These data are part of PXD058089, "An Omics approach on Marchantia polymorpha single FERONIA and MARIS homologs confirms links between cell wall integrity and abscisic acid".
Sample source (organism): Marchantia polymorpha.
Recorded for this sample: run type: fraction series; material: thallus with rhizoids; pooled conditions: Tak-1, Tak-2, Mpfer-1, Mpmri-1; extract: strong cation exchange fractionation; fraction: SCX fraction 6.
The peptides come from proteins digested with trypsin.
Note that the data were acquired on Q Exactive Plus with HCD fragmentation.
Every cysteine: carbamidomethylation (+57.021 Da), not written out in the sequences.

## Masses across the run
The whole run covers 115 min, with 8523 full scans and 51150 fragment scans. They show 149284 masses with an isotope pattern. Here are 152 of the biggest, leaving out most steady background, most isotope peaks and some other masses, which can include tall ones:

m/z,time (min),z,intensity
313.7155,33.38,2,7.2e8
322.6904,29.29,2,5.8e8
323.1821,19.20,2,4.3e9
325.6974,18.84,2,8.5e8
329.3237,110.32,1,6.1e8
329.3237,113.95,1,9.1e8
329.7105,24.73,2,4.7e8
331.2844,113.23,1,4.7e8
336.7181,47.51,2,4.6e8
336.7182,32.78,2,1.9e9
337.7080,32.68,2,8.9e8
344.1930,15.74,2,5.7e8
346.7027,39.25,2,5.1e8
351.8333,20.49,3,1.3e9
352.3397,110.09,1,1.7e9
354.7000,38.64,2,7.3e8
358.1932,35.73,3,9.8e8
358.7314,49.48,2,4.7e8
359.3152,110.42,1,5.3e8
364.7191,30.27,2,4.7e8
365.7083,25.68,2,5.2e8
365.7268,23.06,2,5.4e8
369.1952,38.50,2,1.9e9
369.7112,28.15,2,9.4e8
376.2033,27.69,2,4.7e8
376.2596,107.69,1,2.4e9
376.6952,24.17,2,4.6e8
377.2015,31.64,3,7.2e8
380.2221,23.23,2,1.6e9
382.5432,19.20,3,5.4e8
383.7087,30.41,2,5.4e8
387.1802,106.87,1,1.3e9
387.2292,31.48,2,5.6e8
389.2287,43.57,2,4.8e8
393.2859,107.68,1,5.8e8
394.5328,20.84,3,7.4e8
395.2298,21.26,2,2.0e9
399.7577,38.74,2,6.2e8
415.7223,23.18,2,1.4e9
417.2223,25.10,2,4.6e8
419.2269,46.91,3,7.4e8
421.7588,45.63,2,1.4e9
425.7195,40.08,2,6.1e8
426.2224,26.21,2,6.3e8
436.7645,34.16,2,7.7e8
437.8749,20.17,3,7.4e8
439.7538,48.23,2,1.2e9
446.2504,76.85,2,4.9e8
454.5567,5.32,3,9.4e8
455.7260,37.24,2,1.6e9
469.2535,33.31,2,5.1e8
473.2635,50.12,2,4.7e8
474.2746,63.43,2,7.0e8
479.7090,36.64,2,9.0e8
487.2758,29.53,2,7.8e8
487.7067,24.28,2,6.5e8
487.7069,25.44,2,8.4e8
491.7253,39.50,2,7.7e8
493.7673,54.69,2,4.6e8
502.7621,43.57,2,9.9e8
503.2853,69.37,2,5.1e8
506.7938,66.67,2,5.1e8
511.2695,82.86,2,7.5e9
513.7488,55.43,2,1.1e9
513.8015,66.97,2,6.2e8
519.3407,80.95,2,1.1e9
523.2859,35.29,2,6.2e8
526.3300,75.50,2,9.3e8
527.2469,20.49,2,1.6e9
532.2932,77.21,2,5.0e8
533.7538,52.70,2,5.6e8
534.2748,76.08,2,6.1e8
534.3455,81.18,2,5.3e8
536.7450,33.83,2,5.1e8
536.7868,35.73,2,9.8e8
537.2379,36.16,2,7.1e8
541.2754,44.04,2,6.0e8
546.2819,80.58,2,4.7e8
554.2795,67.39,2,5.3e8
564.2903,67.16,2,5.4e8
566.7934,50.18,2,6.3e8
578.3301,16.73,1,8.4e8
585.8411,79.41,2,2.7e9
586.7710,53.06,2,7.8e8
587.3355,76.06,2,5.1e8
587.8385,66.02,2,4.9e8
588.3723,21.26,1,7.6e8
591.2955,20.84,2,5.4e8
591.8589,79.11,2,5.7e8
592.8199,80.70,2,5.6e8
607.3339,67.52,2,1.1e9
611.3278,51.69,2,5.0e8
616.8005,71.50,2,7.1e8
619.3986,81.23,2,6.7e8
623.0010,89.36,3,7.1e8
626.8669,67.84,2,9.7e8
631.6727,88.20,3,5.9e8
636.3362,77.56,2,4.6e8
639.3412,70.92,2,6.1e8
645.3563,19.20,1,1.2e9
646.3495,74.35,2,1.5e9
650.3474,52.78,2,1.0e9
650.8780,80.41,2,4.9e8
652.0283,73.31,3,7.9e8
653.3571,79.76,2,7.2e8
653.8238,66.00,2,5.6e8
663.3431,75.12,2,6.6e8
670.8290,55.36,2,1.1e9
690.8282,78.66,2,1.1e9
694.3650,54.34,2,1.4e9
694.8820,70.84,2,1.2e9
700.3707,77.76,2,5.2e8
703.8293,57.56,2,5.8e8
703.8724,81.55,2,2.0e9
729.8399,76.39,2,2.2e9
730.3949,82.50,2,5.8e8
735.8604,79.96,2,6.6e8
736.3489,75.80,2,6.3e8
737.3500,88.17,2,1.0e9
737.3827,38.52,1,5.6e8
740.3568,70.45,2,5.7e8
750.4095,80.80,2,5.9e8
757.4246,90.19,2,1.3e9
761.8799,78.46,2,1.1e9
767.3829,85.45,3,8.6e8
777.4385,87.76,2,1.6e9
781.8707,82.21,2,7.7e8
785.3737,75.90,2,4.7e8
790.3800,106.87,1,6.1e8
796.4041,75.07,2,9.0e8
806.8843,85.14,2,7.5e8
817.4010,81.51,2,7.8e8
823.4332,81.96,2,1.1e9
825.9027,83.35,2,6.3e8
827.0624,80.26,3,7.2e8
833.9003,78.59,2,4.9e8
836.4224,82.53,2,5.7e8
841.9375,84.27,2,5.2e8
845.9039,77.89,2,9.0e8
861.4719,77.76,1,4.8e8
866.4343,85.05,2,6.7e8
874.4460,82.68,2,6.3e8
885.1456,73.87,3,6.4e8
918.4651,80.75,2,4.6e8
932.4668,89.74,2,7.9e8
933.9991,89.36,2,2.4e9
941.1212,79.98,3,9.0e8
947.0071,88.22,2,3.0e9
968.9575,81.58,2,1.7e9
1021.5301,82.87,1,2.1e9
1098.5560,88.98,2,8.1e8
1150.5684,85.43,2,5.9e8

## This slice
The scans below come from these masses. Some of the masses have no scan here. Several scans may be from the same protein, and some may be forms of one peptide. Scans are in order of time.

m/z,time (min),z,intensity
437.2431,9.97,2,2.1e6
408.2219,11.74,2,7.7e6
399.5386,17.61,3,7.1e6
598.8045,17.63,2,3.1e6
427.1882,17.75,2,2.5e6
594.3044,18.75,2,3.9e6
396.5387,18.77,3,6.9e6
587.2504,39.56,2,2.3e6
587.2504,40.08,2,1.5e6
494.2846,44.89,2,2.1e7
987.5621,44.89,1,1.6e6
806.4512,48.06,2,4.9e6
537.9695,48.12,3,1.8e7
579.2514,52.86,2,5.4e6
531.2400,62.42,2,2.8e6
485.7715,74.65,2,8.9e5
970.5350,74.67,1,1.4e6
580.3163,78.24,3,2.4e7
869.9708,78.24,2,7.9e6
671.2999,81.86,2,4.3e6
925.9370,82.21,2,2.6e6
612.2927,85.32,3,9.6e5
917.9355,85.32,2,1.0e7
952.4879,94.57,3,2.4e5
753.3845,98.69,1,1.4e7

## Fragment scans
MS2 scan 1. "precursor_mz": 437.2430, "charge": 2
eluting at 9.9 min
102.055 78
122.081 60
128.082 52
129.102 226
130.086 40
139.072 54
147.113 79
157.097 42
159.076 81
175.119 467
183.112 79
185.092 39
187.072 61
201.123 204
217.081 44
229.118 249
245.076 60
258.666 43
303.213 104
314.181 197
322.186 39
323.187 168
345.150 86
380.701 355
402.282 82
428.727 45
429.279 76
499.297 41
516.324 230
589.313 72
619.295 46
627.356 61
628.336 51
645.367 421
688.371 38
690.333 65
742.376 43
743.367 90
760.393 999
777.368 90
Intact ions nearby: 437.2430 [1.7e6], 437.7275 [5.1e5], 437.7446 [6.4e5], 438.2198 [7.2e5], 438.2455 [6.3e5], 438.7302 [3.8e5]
Peak assignments: 760.39 is y6, 175.12 is y1, 645.37 is y5, 380.70 is y6^2, 229.12 is b2, 516.32 is y4, 201.12 is a2, 314.18 is y5-H2O^2, 323.19 is y5^2, 303.21 is y2, 743.37 is y6-NH3, 402.28 is y3, 102.06 is Imm-E, 627.36 is y5-H2O, 245.08 is internal DE, 628.34 is y5-NH3, 428.73 is precursor-NH3^2, 217.08 is internal DE-CO, 258.67 is y4^2, 742.38 is y6-H2O, 499.30 is y4-NH3
Likeliest peptide: IDENVKR - high, 95%
Source protein: a variant or close relative of non-specific serine/threonine protein kinase (Mp_1g24460, A0AAF6ATU4)

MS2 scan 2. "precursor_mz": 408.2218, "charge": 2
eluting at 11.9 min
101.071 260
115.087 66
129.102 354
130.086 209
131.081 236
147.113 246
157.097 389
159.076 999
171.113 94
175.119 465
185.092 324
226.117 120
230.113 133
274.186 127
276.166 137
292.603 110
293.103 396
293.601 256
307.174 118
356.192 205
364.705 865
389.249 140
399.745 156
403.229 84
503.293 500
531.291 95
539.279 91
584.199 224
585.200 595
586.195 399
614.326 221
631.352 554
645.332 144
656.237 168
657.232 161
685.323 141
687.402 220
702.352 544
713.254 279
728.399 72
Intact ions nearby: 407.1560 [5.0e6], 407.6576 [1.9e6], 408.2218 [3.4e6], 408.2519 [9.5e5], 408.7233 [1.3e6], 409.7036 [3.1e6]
Peak assignments: 364.71 is y6^2, 631.35 is y5, 503.29 is y4, 175.12 is y1, 157.10 is a2, 185.09 is b2, 101.07 is Imm-Q, 614.33 is y5-NH3, 356.19 is y6-NH3^2, 389.25 is y3, 276.17 is y2, 307.17 is y5-H2O^2, 728.40 is y6
Likeliest peptide: SPQNLTR - very high, 98%
Source protein: Rho-GAP domain-containing protein (AXG93_3228s1140, A0A176WHJ5)

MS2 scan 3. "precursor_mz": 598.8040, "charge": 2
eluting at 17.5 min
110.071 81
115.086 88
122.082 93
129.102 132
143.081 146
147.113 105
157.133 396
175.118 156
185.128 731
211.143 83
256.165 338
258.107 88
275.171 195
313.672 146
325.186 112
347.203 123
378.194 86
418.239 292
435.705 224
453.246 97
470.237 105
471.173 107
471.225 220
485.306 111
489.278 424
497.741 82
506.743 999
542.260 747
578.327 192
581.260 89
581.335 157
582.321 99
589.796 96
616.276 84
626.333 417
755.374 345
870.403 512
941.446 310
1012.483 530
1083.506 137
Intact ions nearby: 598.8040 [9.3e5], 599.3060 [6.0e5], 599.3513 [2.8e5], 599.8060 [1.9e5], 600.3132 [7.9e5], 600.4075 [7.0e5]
Peak assignments: 506.74 is y10^2, 542.26 is y11^2, 185.13 is b2, 1012.48 is y10, 870.40 is y8, 489.28 is y5, 626.33 is y6, 157.13 is a2, 755.37 is y7, 256.17 is b3, 941.45 is y9, 418.24 is y4, 435.71 is y8^2, 471.23 is y9^2, 175.12 is y1, 143.08 is internal AA, 313.67 is y6^2, 1083.51 is y11, 347.20 is y3, 589.80 is precursor-H2O^2, 258.11 is internal AAD, 115.09 is internal AA-CO, 378.19 is y7^2, 497.74 is y10-H2O^2, 110.07 is Imm-H
Likeliest peptide: LAAADEHAAATR - very high, 99%
Source protein: GIY-YIG domain-containing protein (AXG93_1406s1090, A0A176W0C8)

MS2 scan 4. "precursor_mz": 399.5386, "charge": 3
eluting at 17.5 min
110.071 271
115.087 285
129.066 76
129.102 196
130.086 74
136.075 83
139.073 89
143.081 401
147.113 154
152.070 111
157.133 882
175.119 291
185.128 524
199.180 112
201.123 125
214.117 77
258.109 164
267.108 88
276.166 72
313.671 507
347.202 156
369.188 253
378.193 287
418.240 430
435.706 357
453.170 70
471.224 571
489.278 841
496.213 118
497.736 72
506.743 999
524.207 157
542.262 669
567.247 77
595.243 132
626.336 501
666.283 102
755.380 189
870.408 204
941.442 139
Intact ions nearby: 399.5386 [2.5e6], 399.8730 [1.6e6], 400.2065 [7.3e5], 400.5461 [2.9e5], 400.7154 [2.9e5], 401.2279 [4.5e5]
The same neutral mass as scan 3, at another charge and at about the same time. Shared peaks include that scan's y7, y7^2, y8, y8^2, y9, y9^2, y10^2 and y11^2.
Peak assignments: 506.74 is y10^2, 157.13 is a2, 489.28 is y5, 542.26 is y11^2, 471.22 is y9^2, 185.13 is b2, 313.67 is y6^2, 626.34 is y6, 418.24 is y4, 143.08 is internal AA, 435.71 is y8^2, 175.12 is y1, 378.19 is y7^2, 115.09 is internal AA-CO, 110.07 is Imm-H, 369.19 is y7-H2O^2, 870.41 is y8, 755.38 is y7, 258.11 is internal AAD, 347.20 is y3, 941.44 is y9, 267.11 is internal EH, 214.12 is internal AAA, 276.17 is y2, 497.74 is y10-H2O^2, 453.17 is internal ADEH
Likeliest peptide: LAAADEHAAATR - very high, 99%
Source protein: GIY-YIG domain-containing protein (AXG93_1406s1090, A0A176W0C8)

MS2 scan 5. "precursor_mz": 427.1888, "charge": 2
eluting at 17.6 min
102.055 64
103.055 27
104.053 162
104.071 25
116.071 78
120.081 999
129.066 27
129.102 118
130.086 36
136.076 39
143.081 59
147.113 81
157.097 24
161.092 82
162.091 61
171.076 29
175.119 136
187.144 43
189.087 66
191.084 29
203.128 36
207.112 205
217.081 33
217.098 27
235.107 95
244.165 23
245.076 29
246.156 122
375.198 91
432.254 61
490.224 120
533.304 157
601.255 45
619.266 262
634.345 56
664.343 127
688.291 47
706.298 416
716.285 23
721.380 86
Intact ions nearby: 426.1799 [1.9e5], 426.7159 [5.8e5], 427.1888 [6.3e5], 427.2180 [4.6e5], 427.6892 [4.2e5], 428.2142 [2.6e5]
Peak assignments: 120.08 is Imm-F, 706.30 is y6, 619.27 is y5, 207.11 is a2, 175.12 is y1, 246.16 is y2, 490.22 is y4, 235.11 is b2, 375.20 is y3, 189.09 is internal SE-CO, 102.06 is Imm-E, 688.29 is y6-H2O, 601.26 is y5-H2O, 217.08 is internal SE, 245.08 is internal ED, 217.10 is b2-H2O
Likeliest peptide: FSEDEAR - very high, 99%
Source protein: non-specific serine/threonine protein kinase (Mp_1g24460, A0AAF6ATU4)

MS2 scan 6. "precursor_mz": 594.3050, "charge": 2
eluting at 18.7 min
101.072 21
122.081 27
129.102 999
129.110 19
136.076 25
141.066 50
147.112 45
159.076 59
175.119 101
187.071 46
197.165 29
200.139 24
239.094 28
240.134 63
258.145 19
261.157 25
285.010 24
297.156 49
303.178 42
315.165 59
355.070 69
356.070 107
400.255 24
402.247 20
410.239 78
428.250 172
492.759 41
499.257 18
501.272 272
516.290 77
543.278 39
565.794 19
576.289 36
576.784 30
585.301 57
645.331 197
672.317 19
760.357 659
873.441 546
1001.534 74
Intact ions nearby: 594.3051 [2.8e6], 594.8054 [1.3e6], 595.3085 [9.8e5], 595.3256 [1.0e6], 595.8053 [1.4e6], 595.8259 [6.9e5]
Peak assignments: 760.36 is y6, 873.44 is y7, 501.27 is y8^2, 645.33 is y5, 428.25 is b4, 175.12 is y1, 410.24 is b4-H2O, 516.29 is y4, 1001.53 is y8, 240.13 is internal EK-H2O, 315.17 is b3, 159.08 is a2, 585.30 is precursor-H2O^2, 297.16 is b3-H2O, 187.07 is b2, 303.18 is y2, 492.76 is y8-NH3^2, 543.28 is b5, 400.26 is a4, 101.07 is Imm-Q, 402.25 is y3, 672.32 is b6, 565.79 is y9^2, 258.15 is internal EK, 499.26 is y4-NH3
Likeliest peptide: GEKIDENVQR - very high, 99%
Source protein: non-specific serine/threonine protein kinase (Mp_1g24460, A0AAF6ATU4)

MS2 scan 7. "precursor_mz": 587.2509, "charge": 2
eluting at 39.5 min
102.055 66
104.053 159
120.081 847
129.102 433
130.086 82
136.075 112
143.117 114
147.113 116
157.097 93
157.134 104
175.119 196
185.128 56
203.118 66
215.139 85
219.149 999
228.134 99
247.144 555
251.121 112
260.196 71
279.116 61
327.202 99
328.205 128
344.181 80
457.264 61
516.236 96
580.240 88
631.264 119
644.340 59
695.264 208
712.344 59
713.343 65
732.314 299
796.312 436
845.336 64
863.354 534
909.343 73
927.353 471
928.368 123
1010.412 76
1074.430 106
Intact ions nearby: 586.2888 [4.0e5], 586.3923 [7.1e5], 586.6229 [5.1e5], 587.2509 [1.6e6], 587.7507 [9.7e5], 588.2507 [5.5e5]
Peak assignments: 219.15 is a2, 120.08 is Imm-F, 247.14 is b2, 863.35 is y7-CH4SO, 927.35 is y7, 796.31 is y6, 732.31 is y6-CH4SO, 695.26 is y5, 175.12 is y1, 104.05 is Imm-M, 631.26 is y5-CH4SO, 251.12 is internal FM-CO, 1074.43 is y8, 580.24 is y4, 909.34 is y7-H2O, 102.06 is Imm-E, 279.12 is internal FM
Likeliest peptide: VFMTDEEM(ox)R - very high, 99%
Source protein: GIY-YIG domain-containing protein (AXG93_1406s1090, A0A176W0C8)

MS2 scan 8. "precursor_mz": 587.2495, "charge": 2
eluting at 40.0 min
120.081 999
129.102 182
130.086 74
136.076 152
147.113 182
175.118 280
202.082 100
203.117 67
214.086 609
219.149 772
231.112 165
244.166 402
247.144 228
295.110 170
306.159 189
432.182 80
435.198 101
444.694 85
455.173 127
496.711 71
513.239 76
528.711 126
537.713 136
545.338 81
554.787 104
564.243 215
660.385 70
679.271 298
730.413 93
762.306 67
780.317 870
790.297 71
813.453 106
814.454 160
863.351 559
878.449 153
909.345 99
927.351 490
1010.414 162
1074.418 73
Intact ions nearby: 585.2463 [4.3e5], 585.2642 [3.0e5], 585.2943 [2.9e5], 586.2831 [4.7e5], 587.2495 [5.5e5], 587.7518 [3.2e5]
The same precursor as scan 7. A modification may sit on another residue here, which would move the fragments between the two sites. The peaks in common include that scan's b2, y1, y7 and y8.
Peak assignments: 120.08 is Imm-F, 780.32 is y6, 219.15 is a2, 863.35 is y7-CH4SO, 927.35 is y7, 679.27 is y5, 175.12 is y1, 247.14 is b2, 564.24 is y4, 306.16 is y2, 295.11 is internal FM(ox), 537.71 is y8^2, 455.17 is y7-H2O^2, 528.71 is y8-H2O^2, 435.20 is y3, 909.35 is y7-H2O, 1074.42 is y8, 762.31 is y6-H2O
Likeliest peptide: VFM(ox)TDEEMR - very high, 99%
Source protein: GIY-YIG domain-containing protein (AXG93_1406s1090, A0A176W0C8)

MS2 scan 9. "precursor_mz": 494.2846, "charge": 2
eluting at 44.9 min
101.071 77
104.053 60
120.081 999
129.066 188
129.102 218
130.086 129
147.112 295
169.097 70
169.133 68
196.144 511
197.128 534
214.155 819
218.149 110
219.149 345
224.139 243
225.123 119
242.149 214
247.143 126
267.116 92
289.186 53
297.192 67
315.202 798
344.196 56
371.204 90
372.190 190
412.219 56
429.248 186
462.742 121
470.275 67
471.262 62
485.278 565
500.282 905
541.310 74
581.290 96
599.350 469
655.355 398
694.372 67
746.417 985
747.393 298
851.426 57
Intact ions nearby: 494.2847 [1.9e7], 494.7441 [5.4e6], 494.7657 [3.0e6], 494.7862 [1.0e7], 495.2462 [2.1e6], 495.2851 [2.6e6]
Peak assignments: 120.08 is Imm-F, 746.42 is y7, 500.28 is y5, 214.16 is a2, 315.20 is y3, 485.28 is precursor-H2O^2, 599.35 is y6, 655.36 is b6-H2O, 219.15 is internal FV-CO, 147.11 is y1, 224.14 is b2-H2O, 129.10 is y1-H2O, 242.15 is b2, 372.19 is b3-NH3, 429.25 is y4, 130.09 is y1-NH3, 247.14 is internal FV, 225.12 is b2-NH3, 218.15 is y2, 371.20 is b3-H2O, 101.07 is a1, 541.31 is b5-H2O, 169.10 is internal PA, 297.19 is y3-H2O, 470.28 is b4-H2O, 471.26 is b4-NH3, 412.22 is y4-NH3
Likeliest peptide: QIFVANPAK - very high, 99%
Source protein: non-specific serine/threonine protein kinase (Mp_1g24460, A0AAF6ATU4)

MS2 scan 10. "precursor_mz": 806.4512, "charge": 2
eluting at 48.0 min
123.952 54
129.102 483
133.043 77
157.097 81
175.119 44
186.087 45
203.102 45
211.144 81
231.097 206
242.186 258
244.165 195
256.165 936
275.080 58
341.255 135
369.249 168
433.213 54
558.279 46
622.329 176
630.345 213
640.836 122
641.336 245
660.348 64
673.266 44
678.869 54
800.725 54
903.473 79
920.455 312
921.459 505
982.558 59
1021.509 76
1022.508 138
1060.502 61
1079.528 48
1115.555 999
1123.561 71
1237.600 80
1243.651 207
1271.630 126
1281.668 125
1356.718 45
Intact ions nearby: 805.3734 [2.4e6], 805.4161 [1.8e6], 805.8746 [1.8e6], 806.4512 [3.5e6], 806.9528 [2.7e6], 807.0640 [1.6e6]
Peak assignments: 1115.56 is y11, 256.17 is b3, 129.10 is a2, 242.19 is internal IK, 630.35 is y6, 1243.65 is y12, 244.17 is y2, 622.33 is y12^2, 369.25 is b4, 341.26 is a4, 157.10 is b2, 903.47 is y9, 982.56 is b10, 678.87 is y13^2, 558.28 is y11^2
Likeliest peptide: GVVIKPDSSVPTSTPK - high, 90%
Source protein: GIY-YIG domain-containing protein (AXG93_1406s1090, A0A176W0C8)

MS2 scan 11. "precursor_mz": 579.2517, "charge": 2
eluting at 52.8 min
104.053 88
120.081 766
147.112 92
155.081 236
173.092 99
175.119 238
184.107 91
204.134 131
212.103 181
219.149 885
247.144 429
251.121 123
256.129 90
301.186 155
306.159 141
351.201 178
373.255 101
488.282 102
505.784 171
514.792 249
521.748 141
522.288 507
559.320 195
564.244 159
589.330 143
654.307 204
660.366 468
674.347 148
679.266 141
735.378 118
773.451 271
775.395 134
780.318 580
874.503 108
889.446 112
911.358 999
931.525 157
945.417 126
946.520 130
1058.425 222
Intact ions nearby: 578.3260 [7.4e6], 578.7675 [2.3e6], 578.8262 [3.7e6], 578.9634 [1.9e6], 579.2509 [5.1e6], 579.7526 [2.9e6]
Compared with scan 8, this peptide measures about 16.00 Da lighter. Shared peaks include that scan's b2, y1, y2, y4, y5 and y6. Shifted by that mass: scan 8's y7 to 911.36, y8 to 1058.43.
Peak assignments: 911.36 is y7, 219.15 is a2, 120.08 is Imm-F, 780.32 is y6, 247.14 is b2, 175.12 is y1, 1058.43 is y8, 564.24 is y4, 679.27 is y5, 306.16 is y2, 104.05 is Imm-M
Likeliest peptide: VFMTDEEMR - very high, 99%
Source protein: GIY-YIG domain-containing protein (AXG93_1406s1090, A0A176W0C8)

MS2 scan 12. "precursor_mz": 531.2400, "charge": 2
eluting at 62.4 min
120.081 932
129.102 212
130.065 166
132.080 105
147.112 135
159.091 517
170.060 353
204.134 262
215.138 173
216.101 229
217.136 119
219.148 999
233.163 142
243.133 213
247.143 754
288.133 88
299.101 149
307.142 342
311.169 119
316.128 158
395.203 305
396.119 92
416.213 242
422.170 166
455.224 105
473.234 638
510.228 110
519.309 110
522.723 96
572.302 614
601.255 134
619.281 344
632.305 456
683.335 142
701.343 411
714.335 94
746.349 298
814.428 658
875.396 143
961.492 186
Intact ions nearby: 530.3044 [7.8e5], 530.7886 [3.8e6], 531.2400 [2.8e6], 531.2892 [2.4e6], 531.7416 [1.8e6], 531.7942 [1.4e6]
Peak assignments: 159.09 is Imm-W, 632.31 is y5, 307.14 is y2, 746.35 is y6, 129.10 is y1-H2O, 422.17 is y3, 316.13 is b2, 875.40 is y7, 147.11 is y1, 522.72 is precursor-NH3^2, 288.13 is a2
Likeliest peptide: WENPLDCK - very high, 99%
Source protein: GIY-YIG domain-containing protein (AXG93_1406s1090, A0A176W0C8)
Looks chimeric with: VFLEVGPDGK (2+, m/z 530.79): 204.13 is y2, 247.14 is b2, 416.21 is y4, 473.23 is y5, 572.30 is y6, 701.34 is y7, 814.43 is y8, 961.49 is y9

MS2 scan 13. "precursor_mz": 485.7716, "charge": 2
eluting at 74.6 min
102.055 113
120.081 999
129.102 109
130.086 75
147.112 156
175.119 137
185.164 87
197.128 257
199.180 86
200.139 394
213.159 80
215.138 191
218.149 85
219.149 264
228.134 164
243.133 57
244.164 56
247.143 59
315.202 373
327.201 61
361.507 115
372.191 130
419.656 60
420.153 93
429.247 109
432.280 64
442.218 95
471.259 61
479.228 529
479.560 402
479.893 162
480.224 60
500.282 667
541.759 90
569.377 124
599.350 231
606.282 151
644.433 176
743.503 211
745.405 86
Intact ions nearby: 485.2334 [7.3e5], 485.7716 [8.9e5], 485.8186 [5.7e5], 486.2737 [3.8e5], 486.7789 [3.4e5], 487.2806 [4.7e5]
Compared with scan 9, this peptide measures about 17.03 Da lighter. Shared peaks include scan 9's y1, y2, y3, y4, y5 and y6.
Peak assignments: 120.08 is Imm-F, 500.28 is y5, 200.14 is y2-H2O, 315.20 is y3, 219.15 is internal FV-CO, 197.13 is a2, 599.35 is y6, 147.11 is y1, 372.19 is b3, 429.25 is y4, 129.10 is y1-H2O, 218.15 is y2, 130.09 is y1-NH3, 471.26 is b4, 247.14 is internal FV
Likeliest peptide: (pyro)-QIFVANPAK - very high, 99%
Source protein: non-specific serine/threonine protein kinase (Mp_1g24460, A0AAF6ATU4)

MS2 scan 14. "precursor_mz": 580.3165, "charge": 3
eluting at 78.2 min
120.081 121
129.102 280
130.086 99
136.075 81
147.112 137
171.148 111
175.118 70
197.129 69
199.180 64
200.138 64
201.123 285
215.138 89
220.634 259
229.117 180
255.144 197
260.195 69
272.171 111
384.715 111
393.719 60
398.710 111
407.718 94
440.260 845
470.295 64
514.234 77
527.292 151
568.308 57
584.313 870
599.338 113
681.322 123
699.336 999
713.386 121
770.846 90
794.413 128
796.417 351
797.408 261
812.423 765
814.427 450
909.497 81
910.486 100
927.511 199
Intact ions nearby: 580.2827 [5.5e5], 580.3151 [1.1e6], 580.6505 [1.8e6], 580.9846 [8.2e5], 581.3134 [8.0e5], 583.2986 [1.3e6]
Peak assignments: 699.34 is y7, 584.31 is y6, 440.26 is y4, 812.42 is y8, 814.43 is b7, 796.42 is b7-H2O, 201.12 is a2, 797.41 is b7-NH3, 220.63 is y4^2, 927.51 is b8, 255.14 is y2-NH3, 229.12 is b2, 527.29 is y5, 794.41 is y8-H2O, 713.39 is b6, 599.34 is b5, 398.71 is b7-H2O^2, 272.17 is y2, 910.49 is b8-NH3, 407.72 is b7^2, 215.14 is internal TL, 909.50 is b8-H2O, 175.12 is y1, 197.13 is internal TL-H2O, 470.30 is b4
Likeliest peptide: DLKLENTLLDGSPAPR - very high, 99%
Source protein: non-specific serine/threonine protein kinase (Mp_1g24460, A0AAF6ATU4)

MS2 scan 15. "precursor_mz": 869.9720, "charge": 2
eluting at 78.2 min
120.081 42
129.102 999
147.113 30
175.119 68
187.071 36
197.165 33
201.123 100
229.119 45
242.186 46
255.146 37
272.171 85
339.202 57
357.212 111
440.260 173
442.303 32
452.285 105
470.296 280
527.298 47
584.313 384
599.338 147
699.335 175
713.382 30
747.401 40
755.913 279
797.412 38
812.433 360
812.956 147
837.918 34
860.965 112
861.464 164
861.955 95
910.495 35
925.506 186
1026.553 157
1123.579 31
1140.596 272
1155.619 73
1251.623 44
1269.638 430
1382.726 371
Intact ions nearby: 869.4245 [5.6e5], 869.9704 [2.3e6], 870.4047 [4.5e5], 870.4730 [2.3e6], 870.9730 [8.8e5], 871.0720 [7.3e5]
Same neutral mass as scan 14, at another charge and at about the same time. Recurring here: that scan's b6, y1, y2, y4, y5, y6, y7 and y8.
Peak assignments: 1269.64 is y12, 584.31 is y6, 1382.73 is y13, 812.43 is y8, 470.30 is b4, 755.91 is y14^2, 1140.60 is y11, 925.51 is y9, 699.34 is y7, 440.26 is y4, 861.46 is precursor-NH3^2, 1026.55 is y10, 599.34 is b5, 860.97 is precursor-H2O^2, 357.21 is b3, 452.29 is b4-H2O, 201.12 is a2, 272.17 is y2, 1155.62 is b10, 175.12 is y1, 339.20 is b3-H2O, 527.30 is y5, 242.19 is internal LK, 229.12 is b2, 1251.62 is y12-H2O, 747.40 is y14-NH3^2, 255.15 is y2-NH3, 910.50 is b8-NH3, 442.30 is a4, 1123.58 is y11-NH3, 713.38 is b6
Likeliest peptide: DLKLENTLLDGSPAPR - very high, 99%
Source protein: non-specific serine/threonine protein kinase (Mp_1g24460, A0AAF6ATU4)

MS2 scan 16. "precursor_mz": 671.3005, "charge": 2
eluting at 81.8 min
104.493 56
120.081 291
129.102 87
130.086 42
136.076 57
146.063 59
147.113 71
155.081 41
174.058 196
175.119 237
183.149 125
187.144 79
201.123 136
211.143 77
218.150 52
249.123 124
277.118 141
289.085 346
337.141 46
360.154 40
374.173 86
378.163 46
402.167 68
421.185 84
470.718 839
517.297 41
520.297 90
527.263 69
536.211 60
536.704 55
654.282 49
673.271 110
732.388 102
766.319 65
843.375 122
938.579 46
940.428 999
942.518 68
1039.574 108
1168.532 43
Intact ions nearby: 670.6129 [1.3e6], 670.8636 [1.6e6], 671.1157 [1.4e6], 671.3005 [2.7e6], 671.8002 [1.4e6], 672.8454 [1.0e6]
Peak assignments: 940.43 is y8, 470.72 is y8^2, 289.09 is b2, 175.12 is y1, 174.06 is b1, 183.15 is internal IP-CO, 843.38 is y7, 673.27 is y5, 374.17 is a3, 421.19 is y3, 211.14 is internal IP, 527.26 is y9^2, 402.17 is b3, 536.21 is y4, 146.06 is a1, 337.14 is y5^2, 1168.53 is y10, 155.08 is internal PG
Likeliest peptide: (ac)-MDIPGLHDMDR - very high, 99%
Source protein: non-specific serine/threonine protein kinase (Mp_1g24460, A0AAF6ATU4)

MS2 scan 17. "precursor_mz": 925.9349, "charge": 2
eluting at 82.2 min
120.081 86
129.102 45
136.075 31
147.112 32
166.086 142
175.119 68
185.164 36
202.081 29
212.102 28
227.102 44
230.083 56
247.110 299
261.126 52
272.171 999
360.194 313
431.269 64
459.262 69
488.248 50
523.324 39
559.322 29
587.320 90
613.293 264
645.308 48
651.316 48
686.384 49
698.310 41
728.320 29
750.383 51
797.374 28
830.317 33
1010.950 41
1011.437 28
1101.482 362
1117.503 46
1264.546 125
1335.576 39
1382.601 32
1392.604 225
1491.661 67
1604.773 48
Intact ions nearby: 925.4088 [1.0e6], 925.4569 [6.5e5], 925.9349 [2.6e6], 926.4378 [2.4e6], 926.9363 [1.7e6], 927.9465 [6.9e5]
Peak assignments: 272.17 is y2, 1101.48 is y9, 360.19 is b3, 247.11 is b2, 613.29 is y5, 1392.60 is y12, 1264.55 is y10, 587.32 is b6, 120.08 is Imm-F, 459.26 is b4, 175.12 is y1, 1491.66 is y13, 431.27 is a4, 261.13 is internal M(ox)L, 750.38 is b7, 686.38 is b7-CH4SO, 227.10 is internal PE, 523.32 is b6-CH4SO, 1335.58 is y11, 136.08 is Imm-Y, 728.32 is y6, 559.32 is a6
Likeliest peptide: VM(ox)LVGAYPFEDPEDPR - very high, 99%
Source protein: non-specific serine/threonine protein kinase (Mp_1g24460, A0AAF6ATU4)

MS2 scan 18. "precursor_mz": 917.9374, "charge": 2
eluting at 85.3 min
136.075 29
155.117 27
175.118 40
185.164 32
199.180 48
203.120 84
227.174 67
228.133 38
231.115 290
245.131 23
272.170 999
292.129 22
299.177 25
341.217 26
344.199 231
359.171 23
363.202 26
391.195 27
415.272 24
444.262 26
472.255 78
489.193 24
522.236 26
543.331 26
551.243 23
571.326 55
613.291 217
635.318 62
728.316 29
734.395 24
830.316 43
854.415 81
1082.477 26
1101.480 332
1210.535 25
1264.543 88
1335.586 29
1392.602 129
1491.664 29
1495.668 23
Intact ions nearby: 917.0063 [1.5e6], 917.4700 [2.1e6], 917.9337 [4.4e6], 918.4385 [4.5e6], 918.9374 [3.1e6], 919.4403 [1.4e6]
Relative to scan 17, this peptide measures about 15.99 Da lighter. The peaks in common include that scan's y2, y5, y6, y9, y10, y11, y12 and y13. Moved by the same mass: scan 17's b2 to 231.12, b3 to 344.20, b6 to 571.33.
Peak assignments: 272.17 is y2, 1101.48 is y9, 231.12 is b2, 344.20 is b3, 613.29 is y5, 1392.60 is y12, 1264.54 is y10, 203.12 is a2, 571.33 is b6, 175.12 is y1, 228.13 is internal VGA, 728.32 is y6, 1491.66 is y13, 1335.59 is y11, 136.08 is Imm-Y, 391.20 is internal VGAY, 543.33 is a6, 341.22 is internal LVGA, 489.19 is internal PFED, 245.13 is internal ML, 551.24 is y9^2, 292.13 is internal GAY
Likeliest peptide: VMLVGAYPFEDPEDPR - very high, 99%
Source protein: non-specific serine/threonine protein kinase (Mp_1g24460, A0AAF6ATU4)

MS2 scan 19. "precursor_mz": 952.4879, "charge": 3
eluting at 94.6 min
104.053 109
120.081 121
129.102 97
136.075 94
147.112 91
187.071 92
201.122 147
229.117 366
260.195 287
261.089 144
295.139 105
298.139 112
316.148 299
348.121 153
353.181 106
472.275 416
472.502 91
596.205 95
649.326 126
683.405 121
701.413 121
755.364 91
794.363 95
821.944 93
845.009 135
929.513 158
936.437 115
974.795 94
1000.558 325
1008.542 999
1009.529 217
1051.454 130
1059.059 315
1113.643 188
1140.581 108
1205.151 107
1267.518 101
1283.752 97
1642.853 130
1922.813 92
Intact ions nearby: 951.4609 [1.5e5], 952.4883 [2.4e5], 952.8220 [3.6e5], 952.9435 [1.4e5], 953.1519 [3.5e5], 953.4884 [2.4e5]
Peak assignments: 1008.54 is y18^2, 472.28 is y4, 229.12 is b2, 1000.56 is y9, 1059.06 is y19^2, 316.15 is b3, 260.20 is y2, 1113.64 is y10, 929.51 is y8, 348.12 is internal SME, 201.12 is a2, 261.09 is internal ME, 683.41 is y6-H2O, 701.41 is y6, 298.14 is b3-H2O, 104.05 is Imm-M, 1140.58 is y20^2, 1283.75 is y12, 129.10 is y1-H2O, 136.08 is Imm-Y, 821.94 is y15^2, 187.07 is internal EG, 147.11 is y1
Likeliest peptide: LDSMEYTPYLTEEGLIADITKPDIK - high, 90%
Source protein: GIY-YIG domain-containing protein (AXG93_1406s1090, A0A176W0C8)

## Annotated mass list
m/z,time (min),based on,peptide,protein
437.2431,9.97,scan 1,IDENVKR,a variant or close relative of non-specific serine/threonine protein kinase (A0AAF6ATU4)
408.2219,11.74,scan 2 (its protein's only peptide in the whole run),SPQNLTR,Rho-GAP domain-containing protein (A0A176WHJ5) (rests on one peptide)
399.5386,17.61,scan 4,LAAADEHAAATR,GIY-YIG domain-containing protein (A0A176W0C8)
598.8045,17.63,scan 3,LAAADEHAAATR,GIY-YIG domain-containing protein (A0A176W0C8)
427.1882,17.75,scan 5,FSEDEAR,non-specific serine/threonine protein kinase (A0AAF6ATU4)
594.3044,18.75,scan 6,GEKIDENVQR,non-specific serine/threonine protein kinase (A0AAF6ATU4)
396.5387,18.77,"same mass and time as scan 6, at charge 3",GEKIDENVQR,non-specific serine/threonine protein kinase (A0AAF6ATU4)
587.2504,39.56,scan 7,VFMTDEEM(ox)R,GIY-YIG domain-containing protein (A0A176W0C8)
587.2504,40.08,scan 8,VFM(ox)TDEEMR,GIY-YIG domain-containing protein (A0A176W0C8)
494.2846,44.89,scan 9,QIFVANPAK,non-specific serine/threonine protein kinase (A0AAF6ATU4)
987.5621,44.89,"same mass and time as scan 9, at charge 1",QIFVANPAK,non-specific serine/threonine protein kinase (A0AAF6ATU4)
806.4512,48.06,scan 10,GVVIKPDSSVPTSTPK,GIY-YIG domain-containing protein (A0A176W0C8)
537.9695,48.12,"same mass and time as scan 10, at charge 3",GVVIKPDSSVPTSTPK,GIY-YIG domain-containing protein (A0A176W0C8)
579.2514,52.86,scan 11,VFMTDEEMR,GIY-YIG domain-containing protein (A0A176W0C8)
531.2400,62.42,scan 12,WENPLDCK,GIY-YIG domain-containing protein (A0A176W0C8)
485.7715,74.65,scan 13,(pyro)-QIFVANPAK,non-specific serine/threonine protein kinase (A0AAF6ATU4)
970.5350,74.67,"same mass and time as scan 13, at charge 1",(pyro)-QIFVANPAK,non-specific serine/threonine protein kinase (A0AAF6ATU4)
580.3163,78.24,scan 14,DLKLENTLLDGSPAPR,non-specific serine/threonine protein kinase (A0AAF6ATU4)
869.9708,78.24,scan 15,DLKLENTLLDGSPAPR,non-specific serine/threonine protein kinase (A0AAF6ATU4)
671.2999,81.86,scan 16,(ac)-MDIPGLHDMDR,non-specific serine/threonine protein kinase (A0AAF6ATU4)
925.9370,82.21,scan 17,VM(ox)LVGAYPFEDPEDPR,non-specific serine/threonine protein kinase (A0AAF6ATU4)
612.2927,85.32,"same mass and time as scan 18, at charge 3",VMLVGAYPFEDPEDPR,non-specific serine/threonine protein kinase (A0AAF6ATU4)
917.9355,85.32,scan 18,VMLVGAYPFEDPEDPR,non-specific serine/threonine protein kinase (A0AAF6ATU4)
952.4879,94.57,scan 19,LDSMEYTPYLTEEGLIADITKPDIK,GIY-YIG domain-containing protein (A0A176W0C8)
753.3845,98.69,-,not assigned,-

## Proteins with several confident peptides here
- Scans 1, 5, 6, 9, 13, 14, 15, 16, 17 and 18: 7 peptides of non-specific serine/threonine protein kinase (Mp_1g24460, A0AAF6ATU4) or of its close relatives.
- Scans 3, 4, 7, 8, 10, 11, 12 and 19: 5 peptides of GIY-YIG domain-containing protein (AXG93_1406s1090, A0A176W0C8). These scans cover residues 97-108, 138-162, 242-258 and 313-328 of its 338 residues.